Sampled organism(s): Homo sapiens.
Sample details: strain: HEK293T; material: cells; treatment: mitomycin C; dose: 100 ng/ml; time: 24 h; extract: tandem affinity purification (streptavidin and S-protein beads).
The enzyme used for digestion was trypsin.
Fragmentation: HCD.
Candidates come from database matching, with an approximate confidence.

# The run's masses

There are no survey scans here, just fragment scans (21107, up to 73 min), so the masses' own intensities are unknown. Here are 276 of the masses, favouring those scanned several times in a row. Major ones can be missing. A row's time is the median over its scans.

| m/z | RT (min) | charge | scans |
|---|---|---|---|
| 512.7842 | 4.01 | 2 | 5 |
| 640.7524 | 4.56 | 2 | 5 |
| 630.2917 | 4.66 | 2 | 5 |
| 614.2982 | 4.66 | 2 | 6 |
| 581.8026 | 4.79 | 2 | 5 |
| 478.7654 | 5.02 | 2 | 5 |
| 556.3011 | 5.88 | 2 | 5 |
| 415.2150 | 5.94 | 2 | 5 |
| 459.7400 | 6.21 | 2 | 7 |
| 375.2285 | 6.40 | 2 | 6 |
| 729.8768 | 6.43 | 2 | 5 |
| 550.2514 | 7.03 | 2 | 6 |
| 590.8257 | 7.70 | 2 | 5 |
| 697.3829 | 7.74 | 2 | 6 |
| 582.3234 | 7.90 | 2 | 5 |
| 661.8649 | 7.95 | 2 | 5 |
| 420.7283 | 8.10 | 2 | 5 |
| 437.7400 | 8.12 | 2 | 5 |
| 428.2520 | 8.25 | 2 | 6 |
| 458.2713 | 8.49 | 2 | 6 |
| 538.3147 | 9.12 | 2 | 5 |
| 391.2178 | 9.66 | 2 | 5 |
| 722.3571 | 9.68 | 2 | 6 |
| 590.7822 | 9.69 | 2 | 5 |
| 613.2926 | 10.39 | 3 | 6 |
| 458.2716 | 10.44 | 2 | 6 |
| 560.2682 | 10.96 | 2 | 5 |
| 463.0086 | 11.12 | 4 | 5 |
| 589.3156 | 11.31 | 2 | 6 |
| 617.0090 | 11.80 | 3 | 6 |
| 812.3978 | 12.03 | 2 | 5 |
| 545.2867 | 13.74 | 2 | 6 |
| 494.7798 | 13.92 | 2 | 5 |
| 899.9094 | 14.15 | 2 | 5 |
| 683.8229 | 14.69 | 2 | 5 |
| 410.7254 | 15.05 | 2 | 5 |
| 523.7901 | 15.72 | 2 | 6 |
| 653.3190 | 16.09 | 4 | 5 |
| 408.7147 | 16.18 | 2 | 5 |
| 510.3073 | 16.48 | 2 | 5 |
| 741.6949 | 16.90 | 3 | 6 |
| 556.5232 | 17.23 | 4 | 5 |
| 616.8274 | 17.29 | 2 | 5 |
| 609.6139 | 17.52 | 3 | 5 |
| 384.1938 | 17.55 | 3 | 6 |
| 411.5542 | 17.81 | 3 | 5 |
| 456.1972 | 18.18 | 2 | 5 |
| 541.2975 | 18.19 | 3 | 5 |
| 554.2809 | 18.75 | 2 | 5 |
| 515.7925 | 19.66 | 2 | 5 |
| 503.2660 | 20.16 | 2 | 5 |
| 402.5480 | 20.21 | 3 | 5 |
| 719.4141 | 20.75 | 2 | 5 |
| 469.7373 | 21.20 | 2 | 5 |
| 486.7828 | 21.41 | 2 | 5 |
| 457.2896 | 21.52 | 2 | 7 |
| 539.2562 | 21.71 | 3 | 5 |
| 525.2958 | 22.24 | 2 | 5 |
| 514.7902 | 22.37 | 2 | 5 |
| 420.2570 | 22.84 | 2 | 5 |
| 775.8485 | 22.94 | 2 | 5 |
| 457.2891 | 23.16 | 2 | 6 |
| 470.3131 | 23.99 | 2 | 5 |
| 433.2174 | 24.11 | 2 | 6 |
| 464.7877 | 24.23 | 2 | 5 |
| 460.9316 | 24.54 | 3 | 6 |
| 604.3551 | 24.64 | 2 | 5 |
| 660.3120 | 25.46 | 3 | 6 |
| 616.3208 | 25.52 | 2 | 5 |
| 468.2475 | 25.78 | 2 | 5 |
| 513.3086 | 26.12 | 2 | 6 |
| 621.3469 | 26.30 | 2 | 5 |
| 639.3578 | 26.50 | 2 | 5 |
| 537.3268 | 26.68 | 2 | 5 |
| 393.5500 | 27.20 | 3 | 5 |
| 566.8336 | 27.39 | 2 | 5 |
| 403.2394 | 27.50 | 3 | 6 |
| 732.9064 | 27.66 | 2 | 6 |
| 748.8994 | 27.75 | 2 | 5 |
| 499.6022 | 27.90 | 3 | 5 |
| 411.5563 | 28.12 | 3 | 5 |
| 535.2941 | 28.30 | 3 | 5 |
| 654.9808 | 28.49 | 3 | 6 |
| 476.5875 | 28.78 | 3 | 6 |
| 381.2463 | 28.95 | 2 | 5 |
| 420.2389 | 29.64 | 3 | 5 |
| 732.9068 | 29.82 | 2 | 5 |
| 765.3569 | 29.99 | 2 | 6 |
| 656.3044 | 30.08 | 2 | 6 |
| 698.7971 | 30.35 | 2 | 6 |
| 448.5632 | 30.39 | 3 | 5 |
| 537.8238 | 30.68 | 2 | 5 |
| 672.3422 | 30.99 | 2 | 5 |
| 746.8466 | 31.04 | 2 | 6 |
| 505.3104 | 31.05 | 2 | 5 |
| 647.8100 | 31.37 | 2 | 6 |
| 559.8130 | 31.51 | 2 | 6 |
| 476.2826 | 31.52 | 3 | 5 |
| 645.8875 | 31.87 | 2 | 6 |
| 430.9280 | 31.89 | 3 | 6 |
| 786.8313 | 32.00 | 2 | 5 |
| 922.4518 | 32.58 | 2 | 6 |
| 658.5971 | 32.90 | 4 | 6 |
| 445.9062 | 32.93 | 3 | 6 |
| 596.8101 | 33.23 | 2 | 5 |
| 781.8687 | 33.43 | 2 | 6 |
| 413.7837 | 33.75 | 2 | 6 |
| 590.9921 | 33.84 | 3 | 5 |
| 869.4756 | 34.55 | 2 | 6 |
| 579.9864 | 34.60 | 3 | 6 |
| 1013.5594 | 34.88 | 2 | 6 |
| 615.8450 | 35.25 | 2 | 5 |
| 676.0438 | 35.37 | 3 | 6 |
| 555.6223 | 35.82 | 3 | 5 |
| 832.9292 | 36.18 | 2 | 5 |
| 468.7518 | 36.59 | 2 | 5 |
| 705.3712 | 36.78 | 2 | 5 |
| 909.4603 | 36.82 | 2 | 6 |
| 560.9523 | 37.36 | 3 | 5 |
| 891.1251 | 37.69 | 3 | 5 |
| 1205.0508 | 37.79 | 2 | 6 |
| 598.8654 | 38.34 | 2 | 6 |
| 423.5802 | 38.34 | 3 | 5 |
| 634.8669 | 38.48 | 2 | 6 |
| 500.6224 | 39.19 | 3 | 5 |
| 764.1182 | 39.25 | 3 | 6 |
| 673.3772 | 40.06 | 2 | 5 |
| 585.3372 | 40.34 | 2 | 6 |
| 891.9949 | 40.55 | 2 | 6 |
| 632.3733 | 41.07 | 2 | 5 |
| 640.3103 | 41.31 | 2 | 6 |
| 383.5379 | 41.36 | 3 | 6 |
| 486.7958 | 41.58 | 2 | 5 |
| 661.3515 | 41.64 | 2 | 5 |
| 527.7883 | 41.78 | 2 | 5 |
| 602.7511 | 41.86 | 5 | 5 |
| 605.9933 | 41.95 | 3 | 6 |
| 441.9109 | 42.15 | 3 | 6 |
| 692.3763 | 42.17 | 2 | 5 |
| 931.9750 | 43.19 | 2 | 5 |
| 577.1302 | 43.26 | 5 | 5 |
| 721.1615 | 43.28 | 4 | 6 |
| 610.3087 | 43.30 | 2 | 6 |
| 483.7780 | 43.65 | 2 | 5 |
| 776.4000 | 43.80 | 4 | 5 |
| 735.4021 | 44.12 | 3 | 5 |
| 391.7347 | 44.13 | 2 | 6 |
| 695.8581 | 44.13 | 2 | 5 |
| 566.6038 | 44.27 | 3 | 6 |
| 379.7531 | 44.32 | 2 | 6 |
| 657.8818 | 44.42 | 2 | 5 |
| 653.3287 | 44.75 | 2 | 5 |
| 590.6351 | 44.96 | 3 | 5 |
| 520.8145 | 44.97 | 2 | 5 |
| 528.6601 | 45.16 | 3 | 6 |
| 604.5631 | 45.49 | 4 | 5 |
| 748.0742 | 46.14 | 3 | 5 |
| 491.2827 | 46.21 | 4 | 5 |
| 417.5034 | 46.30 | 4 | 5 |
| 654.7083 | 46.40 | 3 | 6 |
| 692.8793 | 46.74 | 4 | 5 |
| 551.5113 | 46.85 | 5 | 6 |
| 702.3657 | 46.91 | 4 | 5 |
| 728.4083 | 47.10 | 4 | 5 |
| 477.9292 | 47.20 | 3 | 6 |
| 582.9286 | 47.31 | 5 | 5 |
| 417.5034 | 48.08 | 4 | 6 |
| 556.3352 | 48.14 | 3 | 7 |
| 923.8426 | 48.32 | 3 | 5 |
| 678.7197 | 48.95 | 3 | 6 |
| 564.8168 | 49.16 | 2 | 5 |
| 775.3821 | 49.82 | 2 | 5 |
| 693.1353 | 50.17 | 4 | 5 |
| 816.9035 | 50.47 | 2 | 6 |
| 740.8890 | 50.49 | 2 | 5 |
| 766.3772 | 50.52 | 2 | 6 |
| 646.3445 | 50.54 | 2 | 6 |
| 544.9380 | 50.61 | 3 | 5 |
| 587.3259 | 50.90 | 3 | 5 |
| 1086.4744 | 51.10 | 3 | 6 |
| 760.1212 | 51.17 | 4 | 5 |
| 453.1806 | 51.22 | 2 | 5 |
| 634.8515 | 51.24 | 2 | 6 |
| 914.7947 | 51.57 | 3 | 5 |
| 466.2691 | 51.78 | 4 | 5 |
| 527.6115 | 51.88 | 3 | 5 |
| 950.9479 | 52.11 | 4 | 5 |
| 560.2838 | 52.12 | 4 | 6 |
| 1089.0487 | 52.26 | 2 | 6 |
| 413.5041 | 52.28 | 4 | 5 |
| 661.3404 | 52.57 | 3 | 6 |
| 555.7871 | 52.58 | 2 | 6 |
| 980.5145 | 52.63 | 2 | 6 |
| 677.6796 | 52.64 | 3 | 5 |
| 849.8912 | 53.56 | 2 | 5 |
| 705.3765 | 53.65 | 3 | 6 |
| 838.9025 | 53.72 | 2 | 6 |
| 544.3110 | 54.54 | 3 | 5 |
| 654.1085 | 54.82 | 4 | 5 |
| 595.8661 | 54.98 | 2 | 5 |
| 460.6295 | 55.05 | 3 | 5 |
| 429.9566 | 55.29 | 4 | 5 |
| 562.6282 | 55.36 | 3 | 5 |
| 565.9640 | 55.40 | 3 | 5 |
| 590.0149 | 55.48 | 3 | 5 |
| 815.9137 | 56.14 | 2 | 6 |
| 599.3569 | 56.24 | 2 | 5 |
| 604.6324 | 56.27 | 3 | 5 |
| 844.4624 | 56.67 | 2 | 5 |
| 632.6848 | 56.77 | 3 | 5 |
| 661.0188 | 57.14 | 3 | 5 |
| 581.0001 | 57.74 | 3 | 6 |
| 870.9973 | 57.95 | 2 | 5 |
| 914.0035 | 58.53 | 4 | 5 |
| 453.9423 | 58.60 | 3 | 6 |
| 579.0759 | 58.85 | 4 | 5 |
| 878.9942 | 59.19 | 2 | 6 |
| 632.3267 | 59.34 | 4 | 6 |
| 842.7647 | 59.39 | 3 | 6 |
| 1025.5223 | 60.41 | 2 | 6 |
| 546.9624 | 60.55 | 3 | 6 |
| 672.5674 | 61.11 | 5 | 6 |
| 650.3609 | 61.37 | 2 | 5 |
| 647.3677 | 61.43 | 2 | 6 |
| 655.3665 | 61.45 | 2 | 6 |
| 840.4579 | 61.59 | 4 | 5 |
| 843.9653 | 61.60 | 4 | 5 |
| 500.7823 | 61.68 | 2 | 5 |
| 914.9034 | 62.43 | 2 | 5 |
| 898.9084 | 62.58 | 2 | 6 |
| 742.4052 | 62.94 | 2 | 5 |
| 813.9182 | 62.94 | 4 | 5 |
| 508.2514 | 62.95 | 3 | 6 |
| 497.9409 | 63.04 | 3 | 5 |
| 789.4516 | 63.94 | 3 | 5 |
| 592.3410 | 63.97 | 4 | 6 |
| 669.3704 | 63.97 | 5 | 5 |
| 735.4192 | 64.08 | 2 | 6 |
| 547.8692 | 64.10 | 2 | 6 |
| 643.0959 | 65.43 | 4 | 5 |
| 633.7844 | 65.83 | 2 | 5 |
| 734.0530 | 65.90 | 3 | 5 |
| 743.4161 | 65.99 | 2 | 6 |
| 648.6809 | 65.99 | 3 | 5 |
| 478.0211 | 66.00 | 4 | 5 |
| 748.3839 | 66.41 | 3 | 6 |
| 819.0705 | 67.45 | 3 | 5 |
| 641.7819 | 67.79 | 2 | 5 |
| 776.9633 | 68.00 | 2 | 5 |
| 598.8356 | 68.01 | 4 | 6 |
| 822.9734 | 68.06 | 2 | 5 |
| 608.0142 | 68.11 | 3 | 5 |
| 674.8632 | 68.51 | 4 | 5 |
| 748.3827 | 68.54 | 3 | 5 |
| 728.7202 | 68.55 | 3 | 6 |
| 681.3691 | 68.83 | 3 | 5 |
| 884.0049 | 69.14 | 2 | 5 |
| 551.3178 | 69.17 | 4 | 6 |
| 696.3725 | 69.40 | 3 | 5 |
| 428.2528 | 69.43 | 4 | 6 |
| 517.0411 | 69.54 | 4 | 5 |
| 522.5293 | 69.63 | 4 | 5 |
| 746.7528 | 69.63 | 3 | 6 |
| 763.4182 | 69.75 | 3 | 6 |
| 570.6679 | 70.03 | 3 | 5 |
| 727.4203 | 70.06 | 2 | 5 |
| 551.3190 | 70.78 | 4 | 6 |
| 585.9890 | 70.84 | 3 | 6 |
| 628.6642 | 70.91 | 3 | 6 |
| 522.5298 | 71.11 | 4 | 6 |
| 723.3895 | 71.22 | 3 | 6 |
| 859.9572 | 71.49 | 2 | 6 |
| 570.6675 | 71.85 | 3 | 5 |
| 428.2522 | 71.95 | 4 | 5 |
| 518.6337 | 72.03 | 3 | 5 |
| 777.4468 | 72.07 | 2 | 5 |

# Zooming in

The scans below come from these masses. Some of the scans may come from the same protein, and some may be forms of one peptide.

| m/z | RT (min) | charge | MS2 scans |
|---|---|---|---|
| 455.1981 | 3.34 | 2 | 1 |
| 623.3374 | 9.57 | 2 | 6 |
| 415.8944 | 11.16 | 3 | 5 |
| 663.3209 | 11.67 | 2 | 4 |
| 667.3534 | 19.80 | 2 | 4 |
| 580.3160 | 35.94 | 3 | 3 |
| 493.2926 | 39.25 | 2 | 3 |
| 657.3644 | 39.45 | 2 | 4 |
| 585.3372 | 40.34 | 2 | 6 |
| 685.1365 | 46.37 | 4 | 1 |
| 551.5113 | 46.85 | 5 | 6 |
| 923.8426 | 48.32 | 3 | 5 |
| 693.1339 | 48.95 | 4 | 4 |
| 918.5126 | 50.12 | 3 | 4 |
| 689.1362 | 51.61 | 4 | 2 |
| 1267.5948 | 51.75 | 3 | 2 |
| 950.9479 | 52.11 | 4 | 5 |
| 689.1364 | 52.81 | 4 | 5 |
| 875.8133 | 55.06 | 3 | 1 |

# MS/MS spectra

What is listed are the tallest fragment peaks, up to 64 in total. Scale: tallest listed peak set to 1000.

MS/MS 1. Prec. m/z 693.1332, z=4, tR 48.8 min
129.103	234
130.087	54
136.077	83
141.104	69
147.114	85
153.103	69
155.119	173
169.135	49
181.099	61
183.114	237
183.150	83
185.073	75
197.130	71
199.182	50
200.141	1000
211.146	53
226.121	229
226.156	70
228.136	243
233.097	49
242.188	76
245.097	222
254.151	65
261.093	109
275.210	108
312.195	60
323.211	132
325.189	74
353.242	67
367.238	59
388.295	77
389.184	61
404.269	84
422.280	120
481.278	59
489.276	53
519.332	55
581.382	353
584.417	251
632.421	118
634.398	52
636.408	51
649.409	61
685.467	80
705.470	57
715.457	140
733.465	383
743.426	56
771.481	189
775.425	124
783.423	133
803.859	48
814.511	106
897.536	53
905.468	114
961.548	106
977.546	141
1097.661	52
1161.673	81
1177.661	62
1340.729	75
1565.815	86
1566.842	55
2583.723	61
Candidates, best first:
  NLPPKVPITPM(ox)PQYSIM(diox)ETPVLKK	favoured
  NLPPKVPITP(ox)MPQYSIM(diox)ETPVLKK	outside chance
From: Structure-specific endonuclease subunit SLX4 (SLX4, Q8IY92)
Marked peaks for the first candidate: a2 = 200.141 | y5 = 584.417 | b2 = 228.136 | y1-18 = 129.103 | y8 = 977.546 | y13(2+) = 783.423 | int(PPK) = 323.211 | int(PPKV) = 422.280 | int(PPKVPI) = 632.421 | y15(2+) = 905.468 | y2 = 275.210 | y7 = 814.511 | y1 = 147.114 | immonium Y = 136.077 | y6 = 685.467 | y3 = 388.295 | y11 = 1340.729 | b3 = 325.189 | y10 = 1177.661 | int(PQY) = 389.184 | b6 = 649.409 | int(PIT) = 312.195 | int(PPKVP) = 519.332 | y1-17 = 130.087 | y8(2+) = 489.276

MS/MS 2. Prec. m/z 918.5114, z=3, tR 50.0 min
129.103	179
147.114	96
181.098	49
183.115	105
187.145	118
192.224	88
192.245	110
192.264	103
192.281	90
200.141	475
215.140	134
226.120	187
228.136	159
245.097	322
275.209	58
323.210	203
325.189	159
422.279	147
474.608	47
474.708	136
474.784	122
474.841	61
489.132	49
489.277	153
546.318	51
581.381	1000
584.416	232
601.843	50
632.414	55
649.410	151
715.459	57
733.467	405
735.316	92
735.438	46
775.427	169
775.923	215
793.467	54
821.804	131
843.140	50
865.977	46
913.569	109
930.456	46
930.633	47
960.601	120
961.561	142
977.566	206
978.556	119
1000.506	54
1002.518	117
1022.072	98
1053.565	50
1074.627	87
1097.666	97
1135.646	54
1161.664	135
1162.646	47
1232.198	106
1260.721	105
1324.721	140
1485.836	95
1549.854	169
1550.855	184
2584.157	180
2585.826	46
Candidates, best first:
  NLPPKVPITPM(ox)PQYSIM(ox)ETPVLKK	probable
From: Structure-specific endonuclease subunit SLX4 (SLX4, Q8IY92)
Marked peaks: a2 = 200.141 | y5 = 584.416 | y13(2+) M+1 = 775.923 | int(PPK) = 323.210 | y13 M+1 = 1550.855 | y1-18 = 129.103 | y13(2+) = 775.427 | y13 = 1549.854 | b2 = 228.136 | b3 = 325.189 | b6 = 649.410 | int(PPKV) = 422.279 | y8 = 961.561 | y11 = 1324.721 | y10 = 1161.664 | b9 = 960.601 | y11-64 = 1260.721 | y10-64 = 1097.666 | y1 = 147.114 | y13-64 = 1485.836 | y9 = 1074.627 | y2 = 275.209 | int(PPKVPI) = 632.414

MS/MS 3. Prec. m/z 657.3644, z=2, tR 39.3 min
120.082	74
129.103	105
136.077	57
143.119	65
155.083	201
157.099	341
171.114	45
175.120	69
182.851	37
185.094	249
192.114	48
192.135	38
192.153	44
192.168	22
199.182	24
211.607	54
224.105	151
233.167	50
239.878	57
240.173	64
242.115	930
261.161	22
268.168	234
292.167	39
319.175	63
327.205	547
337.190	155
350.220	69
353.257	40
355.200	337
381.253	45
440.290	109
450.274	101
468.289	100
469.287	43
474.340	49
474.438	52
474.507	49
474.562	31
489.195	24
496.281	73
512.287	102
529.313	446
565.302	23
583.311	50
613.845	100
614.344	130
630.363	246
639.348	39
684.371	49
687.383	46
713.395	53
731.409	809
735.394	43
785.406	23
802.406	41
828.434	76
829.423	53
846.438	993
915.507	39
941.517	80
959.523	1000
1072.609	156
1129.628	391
Candidates, best first:
  SPGLLDTTPIRGS	secure
From: Structure-specific endonuclease subunit SLX4 (SLX4, Q8IY92)
Marked peaks: y9 = 959.523 | y8 = 846.438 | b3 = 242.115 | y7 = 731.409 | a4 = 327.205 | y5 = 529.313 | y11 = 1129.628 | a2 = 157.099 | b4 = 355.200 | b2 = 185.094 | y6 = 630.363 | int(PGL) = 268.168 | int(PG) = 155.083 | y10 = 1072.609 | b4-18 = 337.190 | b3-18 = 224.105 | y12(2+) M+1 = 614.344 | a5 = 440.290 | y5-17 = 512.287 | b5-18 = 450.274 | b5 = 468.289 | y12(2+) = 613.845 | y9-18 = 941.517 | y8-18 = 828.434 | int(PGLLD) = 496.281 | int(GL-28) = 143.119 | y3 = 319.175 | y7-18 = 713.395 | b6 = 583.311 | int(PGLL) = 381.253 | int(GL) = 171.114 | b8 = 785.406 | b6-18 = 565.302

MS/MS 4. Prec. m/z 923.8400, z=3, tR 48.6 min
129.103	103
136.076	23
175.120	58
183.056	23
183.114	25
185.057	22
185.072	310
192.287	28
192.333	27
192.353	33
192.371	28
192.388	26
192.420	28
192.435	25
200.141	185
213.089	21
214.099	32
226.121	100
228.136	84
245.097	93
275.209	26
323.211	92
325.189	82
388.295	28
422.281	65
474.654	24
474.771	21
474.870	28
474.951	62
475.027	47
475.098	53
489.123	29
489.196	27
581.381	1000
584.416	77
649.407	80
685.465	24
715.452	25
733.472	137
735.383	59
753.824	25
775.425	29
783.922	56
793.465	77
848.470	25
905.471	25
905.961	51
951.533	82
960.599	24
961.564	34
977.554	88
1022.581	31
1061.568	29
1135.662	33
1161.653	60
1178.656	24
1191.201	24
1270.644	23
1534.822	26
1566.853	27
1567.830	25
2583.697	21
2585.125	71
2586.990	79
Candidates, best first:
  NLPPKVPITPM(ox)PQYSIM(diox)ETPVLKK	outside chance
From: Structure-specific endonuclease subunit SLX4 (SLX4, Q8IY92), if the peptide is right
Marked peaks: a2 = 200.141 | y1-18 = 129.103 | b2 = 228.136 | b3 = 325.189 | b6 = 649.407 | y5 = 584.416 | y3 = 388.295 | y2 = 275.209 | y15(2+) = 905.471 | y6 = 685.465 | b9 = 960.599 | immonium Y = 136.076

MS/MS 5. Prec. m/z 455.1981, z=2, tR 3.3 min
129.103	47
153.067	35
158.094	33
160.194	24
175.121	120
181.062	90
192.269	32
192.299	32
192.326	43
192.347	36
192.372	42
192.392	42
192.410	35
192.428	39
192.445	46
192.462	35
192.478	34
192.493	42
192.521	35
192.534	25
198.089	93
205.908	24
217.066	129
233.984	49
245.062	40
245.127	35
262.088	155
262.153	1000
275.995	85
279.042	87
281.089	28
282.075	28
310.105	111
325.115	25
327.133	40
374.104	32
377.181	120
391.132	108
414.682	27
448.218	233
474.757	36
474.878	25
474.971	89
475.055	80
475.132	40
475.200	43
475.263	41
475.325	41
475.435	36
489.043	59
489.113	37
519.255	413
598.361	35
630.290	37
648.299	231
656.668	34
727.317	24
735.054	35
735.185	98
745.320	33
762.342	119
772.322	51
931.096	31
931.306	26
Candidates, best first:
  M(ox)NEAADSR	probable
From: Structure-specific endonuclease subunit SLX4 (SLX4, Q8IY92)
Marked peaks: y2 = 262.153 | y5 = 519.255 | y4 = 448.218 | y6 = 648.299 | b2 = 262.088 | y1 = 175.121 | y3 = 377.181 | y7 = 762.342 | b3 = 391.132 | b2-64 = 198.089 | b3-64 = 327.133 | b2-17 = 245.062 | y6-18 = 630.290 | y2-17 = 245.127 | y1-17 = 158.094 | y7-17 = 745.320 | b3-17 = 374.104

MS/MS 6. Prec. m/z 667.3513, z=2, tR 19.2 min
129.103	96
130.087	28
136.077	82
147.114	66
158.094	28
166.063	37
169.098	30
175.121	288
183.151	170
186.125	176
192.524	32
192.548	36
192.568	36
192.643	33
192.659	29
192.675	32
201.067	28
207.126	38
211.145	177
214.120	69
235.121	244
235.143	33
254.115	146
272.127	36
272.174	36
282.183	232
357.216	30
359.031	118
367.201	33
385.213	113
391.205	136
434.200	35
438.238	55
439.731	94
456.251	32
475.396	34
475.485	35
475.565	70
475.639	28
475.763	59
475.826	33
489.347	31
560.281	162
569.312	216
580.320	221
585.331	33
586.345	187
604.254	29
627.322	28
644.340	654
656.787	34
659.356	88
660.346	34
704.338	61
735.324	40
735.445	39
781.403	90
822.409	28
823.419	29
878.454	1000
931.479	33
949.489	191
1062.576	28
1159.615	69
Candidates, best first:
  SSPLAPHPISGDR	secure
From: Structure-specific endonuclease subunit SLX4 (SLX4, Q8IY92)
Marked peaks: y8 = 878.454 | y6 = 644.340 | y1 = 175.121 | int(PH) = 235.121 | int(PLA) = 282.183 | y11(2+) = 580.320 | y9 = 949.489 | int(PL) = 211.145 | int(PL-28) = 183.151 | b3-18 = 254.115 | y7(2+) = 391.205 | b4 = 385.213 | y8(2+) = 439.731 | y7 = 781.403 | y11 = 1159.615 | b5-18 = 438.238 | int(PH-28) = 207.126 | b3 = 272.127 | y4 = 434.200 | y9-18 = 931.479 | b4-18 = 367.201 | b5 = 456.251 | a4 = 357.216 | int(AP) = 169.098 | y1-17 = 158.094 | y6-17 = 627.322 | y10 = 1062.576

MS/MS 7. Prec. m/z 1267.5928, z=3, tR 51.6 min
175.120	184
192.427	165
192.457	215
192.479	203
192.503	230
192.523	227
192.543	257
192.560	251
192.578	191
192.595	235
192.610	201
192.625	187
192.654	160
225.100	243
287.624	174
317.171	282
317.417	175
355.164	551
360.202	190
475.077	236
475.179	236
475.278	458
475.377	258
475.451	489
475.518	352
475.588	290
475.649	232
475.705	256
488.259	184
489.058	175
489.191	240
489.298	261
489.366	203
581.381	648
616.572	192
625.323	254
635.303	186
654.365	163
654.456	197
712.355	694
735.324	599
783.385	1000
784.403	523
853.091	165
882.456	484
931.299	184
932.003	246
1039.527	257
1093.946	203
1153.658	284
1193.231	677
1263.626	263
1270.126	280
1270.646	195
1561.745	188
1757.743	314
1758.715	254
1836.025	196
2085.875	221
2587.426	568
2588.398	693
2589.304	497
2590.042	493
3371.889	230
Candidates, best first:
  HSPPGPSFLNQTPAGEVVEVGDSDDEQEVASHQANR	probable
From: Structure-specific endonuclease subunit SLX4 (SLX4, Q8IY92)
Marked peaks: y7 = 783.385 | y6 = 712.355 | y8 = 882.456 | y16 = 1757.743 | b12 = 1263.626 | y5 = 625.323 | b2 = 225.100 | y3 = 360.202 | y1 = 175.120 | y4 = 488.259

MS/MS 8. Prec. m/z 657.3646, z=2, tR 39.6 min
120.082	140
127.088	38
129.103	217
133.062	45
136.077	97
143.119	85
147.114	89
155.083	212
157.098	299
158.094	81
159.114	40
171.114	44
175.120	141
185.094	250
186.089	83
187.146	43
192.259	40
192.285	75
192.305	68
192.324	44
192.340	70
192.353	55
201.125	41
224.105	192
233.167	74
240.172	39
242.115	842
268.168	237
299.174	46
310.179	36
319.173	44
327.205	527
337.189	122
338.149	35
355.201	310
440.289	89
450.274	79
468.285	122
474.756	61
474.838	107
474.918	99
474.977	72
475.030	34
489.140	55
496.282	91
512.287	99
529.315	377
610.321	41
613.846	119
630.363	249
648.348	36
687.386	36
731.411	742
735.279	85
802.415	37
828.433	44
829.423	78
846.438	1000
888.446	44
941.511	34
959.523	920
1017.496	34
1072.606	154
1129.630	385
Same precursor as scan 3 and at about the same time. Shared peaks include scan 3's y5, y6, y7, y8, y9, y10, y11 and y12(2+).
Candidates, best first:
  SPGLLDTTPIRGS	secure
From: Structure-specific endonuclease subunit SLX4 (SLX4, Q8IY92)
Marked peaks: y8 = 846.438 | y9 = 959.523 | b3 = 242.115 | y7 = 731.411 | a4 = 327.205 | y11 = 1129.630 | y5 = 529.315 | b4 = 355.201 | a2 = 157.098 | b2 = 185.094 | y6 = 630.363 | int(PGL) = 268.168 | int(PG) = 155.083 | b3-18 = 224.105 | y10 = 1072.606 | b4-18 = 337.189 | b5 = 468.285 | y12(2+) = 613.846 | y5-17 = 512.287 | int(PGLLD) = 496.282 | a5 = 440.289 | int(GL-28) = 143.119 | b5-18 = 450.274 | y3 = 319.173 | int(GL) = 171.114 | y8-18 = 828.433 | int(PG-28) = 127.088 | y9-18 = 941.511

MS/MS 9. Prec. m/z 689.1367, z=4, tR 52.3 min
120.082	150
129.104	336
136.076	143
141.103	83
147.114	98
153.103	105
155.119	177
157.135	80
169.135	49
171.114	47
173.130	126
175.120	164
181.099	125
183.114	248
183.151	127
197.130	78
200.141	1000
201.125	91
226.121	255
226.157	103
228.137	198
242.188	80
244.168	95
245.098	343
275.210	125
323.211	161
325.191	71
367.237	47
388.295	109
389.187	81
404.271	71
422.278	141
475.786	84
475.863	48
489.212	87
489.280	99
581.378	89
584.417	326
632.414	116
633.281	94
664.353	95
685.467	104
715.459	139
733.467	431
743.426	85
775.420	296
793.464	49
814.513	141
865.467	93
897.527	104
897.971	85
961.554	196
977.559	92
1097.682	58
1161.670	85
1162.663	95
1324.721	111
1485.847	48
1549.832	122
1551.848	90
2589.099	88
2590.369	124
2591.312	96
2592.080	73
The same neutral mass as scan 2, at another charge, but 2 min later. Recurring here: scan 2's y1, y2, y5, y8, y10, y11, y13 and y13(2+).
Candidates, best first:
  NLPPKVPITPM(ox)PQYSIM(ox)ETPVLKK	secure
From: Structure-specific endonuclease subunit SLX4 (SLX4, Q8IY92)
Marked peaks: a2 = 200.141 | y1-18 = 129.104 | y5 = 584.417 | y13(2+) = 775.420 | b2 = 228.137 | y8 = 961.554 | int(PPK) = 323.211 | immonium Y = 136.076 | y7 = 814.513 | int(PPKV) = 422.278 | y2 = 275.210 | b23-17 = 2590.369 | y13 = 1549.832 | y11 = 1324.721 | y3 = 388.295 | y6 = 685.467 | y1 = 147.114 | y13-64(2+) = 743.426 | y10 = 1161.670 | int(PQY) = 389.187 | b3 = 325.191 | y13-64 = 1485.847

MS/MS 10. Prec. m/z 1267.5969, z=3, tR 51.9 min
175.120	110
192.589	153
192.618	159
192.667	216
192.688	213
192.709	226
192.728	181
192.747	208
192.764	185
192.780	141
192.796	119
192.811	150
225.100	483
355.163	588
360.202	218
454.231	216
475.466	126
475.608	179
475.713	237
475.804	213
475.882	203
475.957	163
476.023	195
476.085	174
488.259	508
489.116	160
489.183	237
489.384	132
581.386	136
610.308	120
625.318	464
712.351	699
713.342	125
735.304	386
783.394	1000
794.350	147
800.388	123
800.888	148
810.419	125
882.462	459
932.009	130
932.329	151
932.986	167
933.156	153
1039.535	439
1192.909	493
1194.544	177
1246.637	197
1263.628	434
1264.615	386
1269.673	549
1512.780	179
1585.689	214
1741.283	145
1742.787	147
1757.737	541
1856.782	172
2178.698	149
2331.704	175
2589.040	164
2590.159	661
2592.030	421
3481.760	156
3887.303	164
Same precursor as scan 7 and at about the same time. Recurring here: scan 7's y1, y3, y4, y5, y6, y7, y8 and y16.
Candidates, best first:
  HSPPGPSFLNQTPAGEVVEVGDSDDEQEVASHQANR	probable
From: Structure-specific endonuclease subunit SLX4 (SLX4, Q8IY92)
Marked peaks: y7 = 783.394 | y6 = 712.351 | int(PAGE) = 355.163 | y16 = 1757.737 | y4 = 488.259 | b2 = 225.100 | y5 = 625.318 | y8 = 882.462 | b12 = 1263.628 | y3 = 360.202 | int(PAGEV) = 454.231 | y14 = 1585.689 | y17 = 1856.782 | b16-17(2+) = 800.888 | b16-18(2+) = 800.388 | y1 = 175.120

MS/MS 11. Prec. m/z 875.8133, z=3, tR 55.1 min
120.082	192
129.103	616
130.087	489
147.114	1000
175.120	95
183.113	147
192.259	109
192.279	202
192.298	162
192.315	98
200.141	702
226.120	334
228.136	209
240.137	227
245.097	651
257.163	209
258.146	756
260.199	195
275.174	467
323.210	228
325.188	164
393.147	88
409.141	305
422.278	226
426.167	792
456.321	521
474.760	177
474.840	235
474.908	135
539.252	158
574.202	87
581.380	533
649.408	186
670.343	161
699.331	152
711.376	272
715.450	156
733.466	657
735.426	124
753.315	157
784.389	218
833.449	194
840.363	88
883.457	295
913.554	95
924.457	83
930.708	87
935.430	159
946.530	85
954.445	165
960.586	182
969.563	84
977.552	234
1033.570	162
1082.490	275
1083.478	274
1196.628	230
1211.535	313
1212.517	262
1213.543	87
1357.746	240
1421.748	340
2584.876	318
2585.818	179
Compared with scan 2, the neutral mass is about 128.09 Da lighter. Shared peaks include that scan's b2, b3, b6, b9 and y1. Moved by the same mass: scan 2's y5 to 456.321 (y4 here), y8 to 833.449 (y7 here), y9 to 946.530 (y8 here), y10 to 1033.570 (y9 here), y11 to 1196.628 (y10 here).
Candidates, best first:
  NLPPKVPITPM(ox)PQYSIM(ox)ETPVLK	secure
From: Structure-specific endonuclease subunit SLX4 (SLX4, Q8IY92)
Marked peaks: y1 = 147.114 | a2 = 200.141 | y1-18 = 129.103 | y4 = 456.321 | y1-17 = 130.087 | y12 = 1421.748 | y12(2+) = 711.376 | y12-64 = 1357.746 | y10 = 1196.628 | int(PPK) = 323.210 | int(PPKV) = 422.278 | b2 = 228.136 | y2 = 260.199 | y7 = 833.449 | b6 = 649.408 | b9 = 960.586 | b3 = 325.188 | y9 = 1033.570 | y8 = 946.530 | y9-64 = 969.563

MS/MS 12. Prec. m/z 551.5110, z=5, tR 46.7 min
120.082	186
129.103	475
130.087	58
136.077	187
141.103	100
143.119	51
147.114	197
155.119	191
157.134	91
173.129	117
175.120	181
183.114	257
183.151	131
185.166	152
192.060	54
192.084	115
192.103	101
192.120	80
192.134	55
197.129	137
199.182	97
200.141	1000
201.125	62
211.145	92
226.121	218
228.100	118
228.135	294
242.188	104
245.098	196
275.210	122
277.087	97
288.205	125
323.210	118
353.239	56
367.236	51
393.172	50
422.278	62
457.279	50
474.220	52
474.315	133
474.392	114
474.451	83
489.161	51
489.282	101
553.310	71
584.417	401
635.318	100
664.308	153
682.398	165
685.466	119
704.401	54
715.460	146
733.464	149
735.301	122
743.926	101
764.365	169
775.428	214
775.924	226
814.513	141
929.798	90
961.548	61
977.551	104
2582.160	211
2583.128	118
Same neutral mass as scan 9, at another charge, but 6 min earlier. Recurring here: that scan's b2, y1, y2, y5, y6, y7, y8 and y13(2+).
Candidates, best first:
  NLPPKVPITPM(ox)PQYSIM(ox)ETPVLKK	probable
From: Structure-specific endonuclease subunit SLX4 (SLX4, Q8IY92)
Marked peaks: a2 = 200.141 | y1-18 = 129.103 | y5 = 584.417 | b2 = 228.135 | y13(2+) M+1 = 775.924 | y13(2+) = 775.428 | y1 = 147.114 | immonium Y = 136.077 | y7 = 814.513 | y2 = 275.210 | y6 = 685.466 | int(PPK) = 323.210 | int(PPKV) = 422.278 | y8 = 961.548 | y1-17 = 130.087

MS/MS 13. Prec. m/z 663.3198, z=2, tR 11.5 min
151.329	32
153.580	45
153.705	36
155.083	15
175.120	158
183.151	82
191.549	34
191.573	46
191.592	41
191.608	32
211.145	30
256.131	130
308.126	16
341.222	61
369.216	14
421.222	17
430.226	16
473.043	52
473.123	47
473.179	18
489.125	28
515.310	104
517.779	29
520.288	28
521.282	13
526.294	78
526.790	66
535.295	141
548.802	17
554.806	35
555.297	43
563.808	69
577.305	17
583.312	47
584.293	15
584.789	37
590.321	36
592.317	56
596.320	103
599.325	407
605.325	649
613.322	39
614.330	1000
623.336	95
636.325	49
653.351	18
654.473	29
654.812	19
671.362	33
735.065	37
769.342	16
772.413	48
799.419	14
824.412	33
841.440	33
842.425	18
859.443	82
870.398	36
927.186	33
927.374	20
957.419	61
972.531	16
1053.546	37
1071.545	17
Candidates, best first:
  TGPLSTSS(ph)PSRR	favoured
  TGPLSTS(ph)SPSRR	outside chance
From: Structure-specific endonuclease subunit SLX4 (SLX4, Q8IY92)
Marked peaks for the first candidate: parent-98(2+) = 614.330 | y1 = 175.120 | y10-98(2+) = 535.295 | b3 = 256.131 | y4 = 515.310 | y8-98 = 859.443 | int(PL-28) = 183.151 | y11-98(2+) = 563.808 | a4 = 341.222 | y8 = 957.419 | y7-98 = 772.413 | b11-98 = 1053.546 | y7 = 870.398 | y6-98 = 671.362 | int(PL) = 211.145 | parent-17(2+) = 654.812 | y9-98 = 972.531 | y6 = 769.342 | y8-98(2+) = 430.226 | int(GP) = 155.083 | b4 = 369.216

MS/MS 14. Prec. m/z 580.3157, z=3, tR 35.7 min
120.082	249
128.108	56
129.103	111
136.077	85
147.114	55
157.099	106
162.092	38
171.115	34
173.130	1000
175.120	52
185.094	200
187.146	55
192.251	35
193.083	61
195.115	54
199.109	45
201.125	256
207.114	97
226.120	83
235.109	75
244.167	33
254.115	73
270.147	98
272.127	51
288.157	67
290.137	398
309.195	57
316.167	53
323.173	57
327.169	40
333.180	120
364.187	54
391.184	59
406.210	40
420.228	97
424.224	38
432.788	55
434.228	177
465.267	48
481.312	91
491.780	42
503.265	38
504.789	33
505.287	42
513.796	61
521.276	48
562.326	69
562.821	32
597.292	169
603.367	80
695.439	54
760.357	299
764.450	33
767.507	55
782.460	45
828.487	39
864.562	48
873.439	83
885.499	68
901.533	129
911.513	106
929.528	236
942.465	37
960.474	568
Candidates, best first:
  FSVIRPQTPPPQTPSS	secure
From: Structure-specific endonuclease subunit SLX4 (SLX4, Q8IY92)
Marked peaks: y3 = 290.137 | immonium F = 120.082 | b8 = 929.528 | a8 = 901.533 | b8-18 = 911.513 | a2 = 207.114 | int(PPPQ) = 420.228 | b5 = 603.367 | b2 = 235.109 | b10(2+) = 562.326 | y2 = 193.083 | b9(2+) = 513.796 | y4 = 391.184 | int(PPQ) = 323.173 | b3-18 = 316.167 | y3-18 = 272.127 | b8(2+) = 465.267 | int(PQTPP) = 521.276 | b9-17(2+) = 505.287 | int(PQT) = 327.169 | b7 = 828.487 | int(PQTP) = 424.224 | b9-18(2+) = 504.789

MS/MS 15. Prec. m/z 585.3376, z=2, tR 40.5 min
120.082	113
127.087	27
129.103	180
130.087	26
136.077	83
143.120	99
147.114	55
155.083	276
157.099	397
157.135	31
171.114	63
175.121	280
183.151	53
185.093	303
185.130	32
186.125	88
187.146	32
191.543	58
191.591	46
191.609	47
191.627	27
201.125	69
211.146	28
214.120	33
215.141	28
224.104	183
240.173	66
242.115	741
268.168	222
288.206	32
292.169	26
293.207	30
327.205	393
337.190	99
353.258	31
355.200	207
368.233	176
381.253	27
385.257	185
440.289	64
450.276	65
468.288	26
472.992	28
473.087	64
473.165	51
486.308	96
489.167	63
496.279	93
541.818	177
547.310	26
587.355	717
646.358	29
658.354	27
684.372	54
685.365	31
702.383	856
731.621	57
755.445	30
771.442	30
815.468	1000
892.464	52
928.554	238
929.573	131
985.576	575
Relative to scan 3, this peptide measures about 144.05 Da lighter. The peaks in common include that scan's b2, b3, b4 and b5. Shifted by that mass: that scan's y3 to 175.121 (y1 here), y5 to 385.257 (y3 here), y6 to 486.308 (y4 here), y7 to 587.355 (y5 here), y8 to 702.383 (y6 here).
Candidates, best first:
  SPGLLDTTPIR	secure
From: Structure-specific endonuclease subunit SLX4 (SLX4, Q8IY92)
Marked peaks: y7 = 815.468 | y6 = 702.383 | b3 = 242.115 | y5 = 587.355 | y9 = 985.576 | a2 = 157.099 | a4 = 327.205 | b2 = 185.093 | y1 = 175.121 | int(PG) = 155.083 | y8 = 928.554 | int(PGL) = 268.168 | b4 = 355.200 | y3 = 385.257 | b3-18 = 224.104 | y10(2+) = 541.818 | y3-17 = 368.233 | int(GL-28) = 143.120 | b4-18 = 337.190 | y4 = 486.308 | int(PGLLD) = 496.279 | b5-18 = 450.276 | a5 = 440.289 | int(GL) = 171.114 | y6-18 = 684.372 | int(PI-28) = 183.151 | a3 = 214.120 | y2 = 288.206 | int(PI) = 211.146 | int(PGLL) = 381.253 | int(PG-28) = 127.087 | b5 = 468.288

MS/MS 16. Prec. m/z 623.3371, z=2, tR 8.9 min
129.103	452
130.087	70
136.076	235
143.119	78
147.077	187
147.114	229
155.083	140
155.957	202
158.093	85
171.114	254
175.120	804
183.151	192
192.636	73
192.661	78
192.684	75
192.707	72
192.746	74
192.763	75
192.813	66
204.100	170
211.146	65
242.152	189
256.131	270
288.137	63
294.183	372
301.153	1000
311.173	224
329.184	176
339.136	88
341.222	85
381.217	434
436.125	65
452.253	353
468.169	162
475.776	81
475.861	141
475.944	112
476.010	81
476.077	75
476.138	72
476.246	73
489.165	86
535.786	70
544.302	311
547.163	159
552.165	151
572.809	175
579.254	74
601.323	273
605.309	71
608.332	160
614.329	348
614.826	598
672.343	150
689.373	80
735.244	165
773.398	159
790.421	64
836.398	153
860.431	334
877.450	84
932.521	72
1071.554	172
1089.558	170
Candidates, best first:
  TGPLSTSSPSRR	secure
From: Structure-specific endonuclease subunit SLX4 (SLX4, Q8IY92)
Marked peaks: y1 = 175.120 | parent-17(2+) = 614.826 | parent-18(2+) = 614.329 | y8-17 = 860.431 | y10(2+) = 544.302 | b3 = 256.131 | y11(2+) = 572.809 | b11 = 1071.554 | y7-17 = 773.398 | y6-17 = 672.343 | y1-17 = 158.093 | y8 = 877.450 | y6 = 689.373 | y10-17(2+) = 535.786 | y7 = 790.421

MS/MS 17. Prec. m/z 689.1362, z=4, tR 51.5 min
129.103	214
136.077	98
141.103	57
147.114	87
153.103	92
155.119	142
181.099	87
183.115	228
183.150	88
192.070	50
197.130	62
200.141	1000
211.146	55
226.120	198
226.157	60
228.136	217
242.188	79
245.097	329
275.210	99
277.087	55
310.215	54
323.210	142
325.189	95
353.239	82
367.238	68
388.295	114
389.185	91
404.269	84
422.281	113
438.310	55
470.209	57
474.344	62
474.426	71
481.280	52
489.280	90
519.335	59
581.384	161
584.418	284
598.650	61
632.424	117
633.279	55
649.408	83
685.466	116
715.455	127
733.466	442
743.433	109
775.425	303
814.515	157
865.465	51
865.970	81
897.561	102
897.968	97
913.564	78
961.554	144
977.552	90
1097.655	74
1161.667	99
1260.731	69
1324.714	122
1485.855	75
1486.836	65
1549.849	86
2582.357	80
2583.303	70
Same precursor as scan 9. Shared peaks include that scan's y3, y5, y6, y7, y8, y10, y13 and y13(2+).
Candidates, best first:
  NLPPKVPITPM(ox)PQYSIM(ox)ETPVLKK	secure
From: Structure-specific endonuclease subunit SLX4 (SLX4, Q8IY92)
Marked peaks: a2 = 200.141 | int(PM(ox)) = 245.097 | y13(2+) = 775.425 | y5 = 584.418 | b2 = 228.136 | y1-18 = 129.103 | int(PQ) = 226.120 | y7 = 814.515 | y8 = 961.554 | int(PPK) = 323.210 | y6 = 685.466 | y3 = 388.295 | int(PPKV) = 422.281 | y2 = 275.210 | y10 = 1161.667 | immonium Y = 136.077 | b3 = 325.189 | int(PQY) = 389.185 | int(LP-28) = 183.150 | y1 = 147.114 | y13 = 1549.849 | b6 = 649.408 | int(LK) = 242.188 | y11-64 = 1260.731 | int(VP) = 197.130 | y15(3+) = 598.650 | int(PK) = 226.157 | int(PPKVP) = 519.335 | int(PM(ox)PQ) = 470.209 | int(LP) = 211.146 | int(KVPI) = 438.310 | int(PM(ox)PQY) = 633.279 | int(M(ox)E) = 277.087 | int(VPI) = 310.215 | y8(2+) = 481.280

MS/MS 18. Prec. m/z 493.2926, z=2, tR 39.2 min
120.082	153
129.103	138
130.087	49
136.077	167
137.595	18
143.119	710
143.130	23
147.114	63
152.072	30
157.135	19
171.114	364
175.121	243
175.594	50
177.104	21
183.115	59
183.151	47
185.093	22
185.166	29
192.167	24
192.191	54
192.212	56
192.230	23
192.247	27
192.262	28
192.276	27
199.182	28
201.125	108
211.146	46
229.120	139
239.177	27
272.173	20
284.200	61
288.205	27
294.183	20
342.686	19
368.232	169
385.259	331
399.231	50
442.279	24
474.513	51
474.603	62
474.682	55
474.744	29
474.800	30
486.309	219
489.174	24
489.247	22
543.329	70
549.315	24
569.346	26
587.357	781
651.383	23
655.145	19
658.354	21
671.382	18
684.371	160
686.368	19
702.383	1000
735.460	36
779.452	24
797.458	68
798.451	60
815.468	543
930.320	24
Relative to scan 15, this peptide measures about 184.09 Da lighter. Shared peaks include that scan's y1, y2, y3, y4, y5, y6 and y7. Moved by the same mass: that scan's b4 to 171.114 (b2 here), b5 to 284.200 (b3 here).
Candidates, best first:
  GLLDTTPIR	secure
From: Structure-specific endonuclease subunit SLX4 (SLX4, Q8IY92)
Marked peaks: y6 = 702.383 | y5 = 587.357 | a2 = 143.119 | y7 = 815.468 | b2 = 171.114 | y3 = 385.259 | y1 = 175.121 | y4 = 486.309 | y3-17 = 368.232 | y6-18 = 684.371 | int(LD) = 229.120 | int(LD-28) = 201.125 | y7-18 = 797.458 | b3 = 284.200 | y7-17 = 798.451 | b4 = 399.231 | int(PI-28) = 183.151 | int(PI) = 211.146 | y2 = 288.205 | y5-18 = 569.346 | y5(2+) = 294.183 | y6-18(2+) = 342.686

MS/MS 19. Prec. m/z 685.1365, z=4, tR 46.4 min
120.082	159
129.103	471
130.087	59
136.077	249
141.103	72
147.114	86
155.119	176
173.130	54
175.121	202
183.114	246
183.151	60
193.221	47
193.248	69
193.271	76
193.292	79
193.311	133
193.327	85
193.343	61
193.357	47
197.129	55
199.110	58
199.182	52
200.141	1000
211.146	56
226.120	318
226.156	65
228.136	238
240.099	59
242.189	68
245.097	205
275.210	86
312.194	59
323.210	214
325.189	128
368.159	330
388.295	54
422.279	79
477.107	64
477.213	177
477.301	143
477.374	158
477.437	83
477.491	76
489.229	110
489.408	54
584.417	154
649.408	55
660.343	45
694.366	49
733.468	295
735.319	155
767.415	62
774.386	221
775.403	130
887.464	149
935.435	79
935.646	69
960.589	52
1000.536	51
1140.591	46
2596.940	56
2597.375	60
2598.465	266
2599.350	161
Against scan 2, this peptide measures about 16.00 Da lighter. Shared peaks include scan 2's b2, b3, b6, b9, y1, y2 and y5.
Candidates, best first:
  NLPPKVPITPM(ox)PQYSIMETPVLKK	favoured
  NLPPKVPITPMPQYSIM(ox)ETPVLKK	outside chance
From: Structure-specific endonuclease subunit SLX4 (SLX4, Q8IY92)
Marked peaks for the first candidate: a2 = 200.141 | y1-18 = 129.103 | immonium Y = 136.077 | b2 = 228.136 | int(PPK) = 323.210 | y5 = 584.417 | b3 = 325.189 | y1 = 147.114 | y2 = 275.210 | int(PPKV) = 422.279 | int(PIT) = 312.194 | y1-17 = 130.087 | b6 = 649.408 | y3 = 388.295 | b9 = 960.589

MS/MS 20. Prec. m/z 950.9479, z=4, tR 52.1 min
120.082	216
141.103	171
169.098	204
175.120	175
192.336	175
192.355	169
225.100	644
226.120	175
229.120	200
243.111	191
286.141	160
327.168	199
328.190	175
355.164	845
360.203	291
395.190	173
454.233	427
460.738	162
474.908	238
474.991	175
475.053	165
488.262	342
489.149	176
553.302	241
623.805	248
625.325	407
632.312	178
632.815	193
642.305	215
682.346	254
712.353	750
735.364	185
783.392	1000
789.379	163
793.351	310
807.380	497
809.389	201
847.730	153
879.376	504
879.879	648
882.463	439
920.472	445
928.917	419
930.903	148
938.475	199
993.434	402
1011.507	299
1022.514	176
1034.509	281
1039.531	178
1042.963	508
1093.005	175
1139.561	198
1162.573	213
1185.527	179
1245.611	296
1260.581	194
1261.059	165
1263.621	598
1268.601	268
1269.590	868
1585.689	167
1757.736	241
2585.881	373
Same neutral mass as scan 7, at another charge and at about the same time. The peaks in common include scan 7's y1, y3, y4, y5, y6, y7, y8 and y16.
Candidates, best first:
  HSPPGPSFLNQTPAGEVVEVGDSDDEQEVASHQANR	secure
From: Structure-specific endonuclease subunit SLX4 (SLX4, Q8IY92)
Marked peaks: y7 = 783.392 | y24(2+) = 1269.590 | int(PAGE) = 355.164 | y6 = 712.353 | y16(2+) M+1 = 879.879 | b2 = 225.100 | b12 = 1263.621 | y19(2+) = 1042.963 | y16(2+) = 879.376 | b8 = 807.380 | b9 = 920.472 | y8 = 882.463 | int(PAGEV) = 454.233 | y17(2+) = 928.917 | y5 = 625.325 | y18(2+) = 993.434 | y4 = 488.262 | y14(2+) = 793.351 | y9 = 1011.507 | b12-18 = 1245.611 | y3 = 360.203 | b10 = 1034.509 | y11 = 1268.601 | b12-17(2+) = 623.805 | int(PAGEVV) = 553.302 | y16 = 1757.736 | immonium F = 120.082 | b7-18 = 642.305 | b11 = 1162.573 | int(PA) = 169.098 | b16(2+) = 809.389 | int(EV) = 229.120 | int(QTP) = 327.168 | y10 = 1139.561 | y24-18(2+) = 1260.581 | b12(2+) M+1 = 632.815 | int(NQ) = 243.111 | y22(2+) = 1185.527 | b12(2+) = 632.312 | b20(2+) = 1022.514 | y1 = 175.120 | int(EVV) = 328.190 | int(PAG) = 226.120 | b8-18(2+) = 395.190 | int(PA-28) = 141.103 | y14 = 1585.689 | y24-17(2+) = 1261.059 | b8-18 = 789.379 | b9(2+) = 460.738 | int(GEV) = 286.141

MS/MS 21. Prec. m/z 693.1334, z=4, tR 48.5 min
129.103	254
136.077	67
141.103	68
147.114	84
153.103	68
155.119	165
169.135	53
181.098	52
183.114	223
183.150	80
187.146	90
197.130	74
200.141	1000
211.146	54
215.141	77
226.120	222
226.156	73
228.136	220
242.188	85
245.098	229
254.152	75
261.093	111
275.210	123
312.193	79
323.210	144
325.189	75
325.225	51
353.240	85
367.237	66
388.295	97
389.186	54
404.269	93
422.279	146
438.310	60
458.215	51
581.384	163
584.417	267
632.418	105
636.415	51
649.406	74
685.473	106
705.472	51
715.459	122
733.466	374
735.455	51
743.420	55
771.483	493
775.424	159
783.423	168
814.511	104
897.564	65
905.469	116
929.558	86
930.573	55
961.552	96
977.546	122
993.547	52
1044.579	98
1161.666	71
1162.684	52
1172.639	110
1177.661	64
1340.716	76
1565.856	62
Compared with scan 12, this peptide measures about 15.99 Da heavier. Recurring here: that scan's b2, y1, y2, y5, y6, y7, y8 and y13(2+).
Candidates, best first:
  NLPPKVPITPM(diox)PQYSIM(ox)ETPVLKK	probable
From: Structure-specific endonuclease subunit SLX4 (SLX4, Q8IY92)
Marked peaks: a2 = 200.141 | y5 = 584.417 | y1-18 = 129.103 | b2 = 228.136 | y13(2+) = 775.424 | int(PPKV) = 422.279 | int(PPK) = 323.210 | y2 = 275.210 | y15(2+) = 905.469 | y6 = 685.473 | int(PPKVPI) = 632.418 | y7 = 814.511 | y3 = 388.295 | y8 = 961.552 | y1 = 147.114 | int(PIT) = 312.193 | b3 = 325.189 | b6 = 649.406 | y10 = 1161.666 | immonium Y = 136.077 | int(KVPI) = 438.310 | y13-64(2+) = 743.420 | int(PQY) = 389.186 | int(PKVPIT) = 636.415 | int(PKV) = 325.225

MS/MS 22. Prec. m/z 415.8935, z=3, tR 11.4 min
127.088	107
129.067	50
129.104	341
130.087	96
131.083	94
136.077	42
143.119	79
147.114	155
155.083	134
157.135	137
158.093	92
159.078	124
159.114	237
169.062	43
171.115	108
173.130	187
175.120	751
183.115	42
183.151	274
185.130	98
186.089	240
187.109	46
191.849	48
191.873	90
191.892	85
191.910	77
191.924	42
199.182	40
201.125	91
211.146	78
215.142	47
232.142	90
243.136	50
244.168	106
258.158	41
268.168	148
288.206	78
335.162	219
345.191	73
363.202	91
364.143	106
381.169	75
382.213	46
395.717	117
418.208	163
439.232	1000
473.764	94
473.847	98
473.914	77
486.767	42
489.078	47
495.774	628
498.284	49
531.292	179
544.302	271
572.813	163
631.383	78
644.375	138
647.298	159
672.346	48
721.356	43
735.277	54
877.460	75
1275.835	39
Same neutral mass as scan 16, at another charge, but 3 min later. Recurring here: scan 16's y1, y8, y10(2+) and y11(2+).
Candidates, best first:
  TGPLSTSSPSRR	secure
From: Structure-specific endonuclease subunit SLX4 (SLX4, Q8IY92)
Marked peaks: y8(2+) = 439.232 | y1 = 175.120 | y9(2+) = 495.774 | int(PL-28) = 183.151 | y10(2+) = 544.302 | int(LS-28) = 173.130 | y11(2+) = 572.813 | int(GPL) = 268.168 | int(GP) = 155.083 | b2 = 159.078 | y7(2+) = 395.717 | int(GP-28) = 127.088 | a2 = 131.083 | y1-17 = 158.093 | y10(3+) = 363.202 | int(LS) = 201.125 | int(PL) = 211.146 | y8 = 877.460 | y6(2+) = 345.191 | y4-17 = 498.284 | y6-17 = 672.346 | y11(3+) = 382.213 | int(LS-18) = 183.115 | y9-18(2+) = 486.767 | y4(2+) = 258.158

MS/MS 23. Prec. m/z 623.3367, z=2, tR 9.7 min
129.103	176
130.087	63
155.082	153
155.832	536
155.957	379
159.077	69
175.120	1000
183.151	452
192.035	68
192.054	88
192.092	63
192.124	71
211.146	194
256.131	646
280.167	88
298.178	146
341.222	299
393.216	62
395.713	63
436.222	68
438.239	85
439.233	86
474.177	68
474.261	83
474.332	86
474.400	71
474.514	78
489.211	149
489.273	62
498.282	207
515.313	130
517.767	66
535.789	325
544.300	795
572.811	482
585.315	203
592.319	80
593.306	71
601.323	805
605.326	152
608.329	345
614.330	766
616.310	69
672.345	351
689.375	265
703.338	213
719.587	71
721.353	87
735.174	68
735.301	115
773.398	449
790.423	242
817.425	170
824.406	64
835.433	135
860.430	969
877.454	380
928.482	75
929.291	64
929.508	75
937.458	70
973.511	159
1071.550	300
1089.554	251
The same neutral mass as scan 22, in a different charge state, but 2 min earlier. Recurring here: that scan's b2, y1, y7(2+), y8, y8(2+), y10(2+) and y11(2+).
Candidates, best first:
  TGPLSTSSPSRR	secure
From: Structure-specific endonuclease subunit SLX4 (SLX4, Q8IY92)
Marked peaks: y1 = 175.120 | y8-17 = 860.430 | y10(2+) = 544.300 | parent-18(2+) = 614.330 | b3 = 256.131 | y11(2+) = 572.811 | int(PL-28) = 183.151 | y7-17 = 773.398 | y8 = 877.454 | y6-17 = 672.345 | y10-17(2+) = 535.789 | b11 = 1071.550 | y6 = 689.375 | y7 = 790.423 | y4-17 = 498.282 | y5-17 = 585.315 | int(PL) = 211.146 | y9-17 = 973.511 | int(GP) = 155.082 | int(PLS) = 298.178 | y4 = 515.313 | int(PLS-18) = 280.167 | y8(2+) = 439.233 | b5-18 = 438.239 | b2 = 159.077 | y7(2+) = 395.713

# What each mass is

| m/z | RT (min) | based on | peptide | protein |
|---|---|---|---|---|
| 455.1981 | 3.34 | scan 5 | M(ox)NEAADSR | SLX4 |
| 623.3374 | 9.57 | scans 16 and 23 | TGPLSTSSPSRR | SLX4 |
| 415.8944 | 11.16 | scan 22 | TGPLSTSSPSRR | SLX4 |
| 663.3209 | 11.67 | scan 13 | TGPLSTSS(ph)PSRR (site uncertain) | SLX4 |
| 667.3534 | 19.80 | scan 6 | SSPLAPHPISGDR | SLX4 |
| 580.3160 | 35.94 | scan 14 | FSVIRPQTPPPQTPSS | SLX4 |
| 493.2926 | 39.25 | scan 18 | GLLDTTPIR | SLX4 |
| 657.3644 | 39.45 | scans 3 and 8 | SPGLLDTTPIRGS | SLX4 |
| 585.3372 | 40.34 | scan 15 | SPGLLDTTPIR | SLX4 |
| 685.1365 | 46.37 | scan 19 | NLPPKVPITPM(ox)PQYSIMETPVLKK (site uncertain) | SLX4 |
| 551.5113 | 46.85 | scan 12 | NLPPKVPITPM(ox)PQYSIM(ox)ETPVLKK | SLX4 |
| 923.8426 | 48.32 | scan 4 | NLPPKVPITPM(ox)PQYSIM(diox)ETPVLKK (only a guess) | SLX4, if the peptide is right |
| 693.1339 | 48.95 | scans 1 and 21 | NLPPKVPITPM(diox)PQYSIM(ox)ETPVLKK | SLX4 |
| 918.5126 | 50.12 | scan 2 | NLPPKVPITPM(ox)PQYSIM(ox)ETPVLKK | SLX4 |
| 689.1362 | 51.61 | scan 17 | NLPPKVPITPM(ox)PQYSIM(ox)ETPVLKK | SLX4 |
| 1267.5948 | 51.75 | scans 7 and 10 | HSPPGPSFLNQTPAGEVVEVGDSDDEQEVASHQANR | SLX4 |
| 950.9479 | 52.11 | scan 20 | HSPPGPSFLNQTPAGEVVEVGDSDDEQEVASHQANR | SLX4 |
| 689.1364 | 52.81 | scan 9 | NLPPKVPITPM(ox)PQYSIM(ox)ETPVLKK | SLX4 |
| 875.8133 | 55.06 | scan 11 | NLPPKVPITPM(ox)PQYSIM(ox)ETPVLK | SLX4 |

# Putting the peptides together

- Scans 1, 2, 3, 5, 6, 7, 8, 9, 10, 11, 12, 13, 14, 15, 16, 17, 18, 19, 20, 21, 22 and 23: 10 peptides of Structure-specific endonuclease subunit SLX4 (SLX4, Q8IY92). These scans cover residues 1308-1323, 1354-1366, 1376-1411, 1446-1465, 1469-1481 and 1553-1576 of its 1834 residues. Scan 4 may belong here too.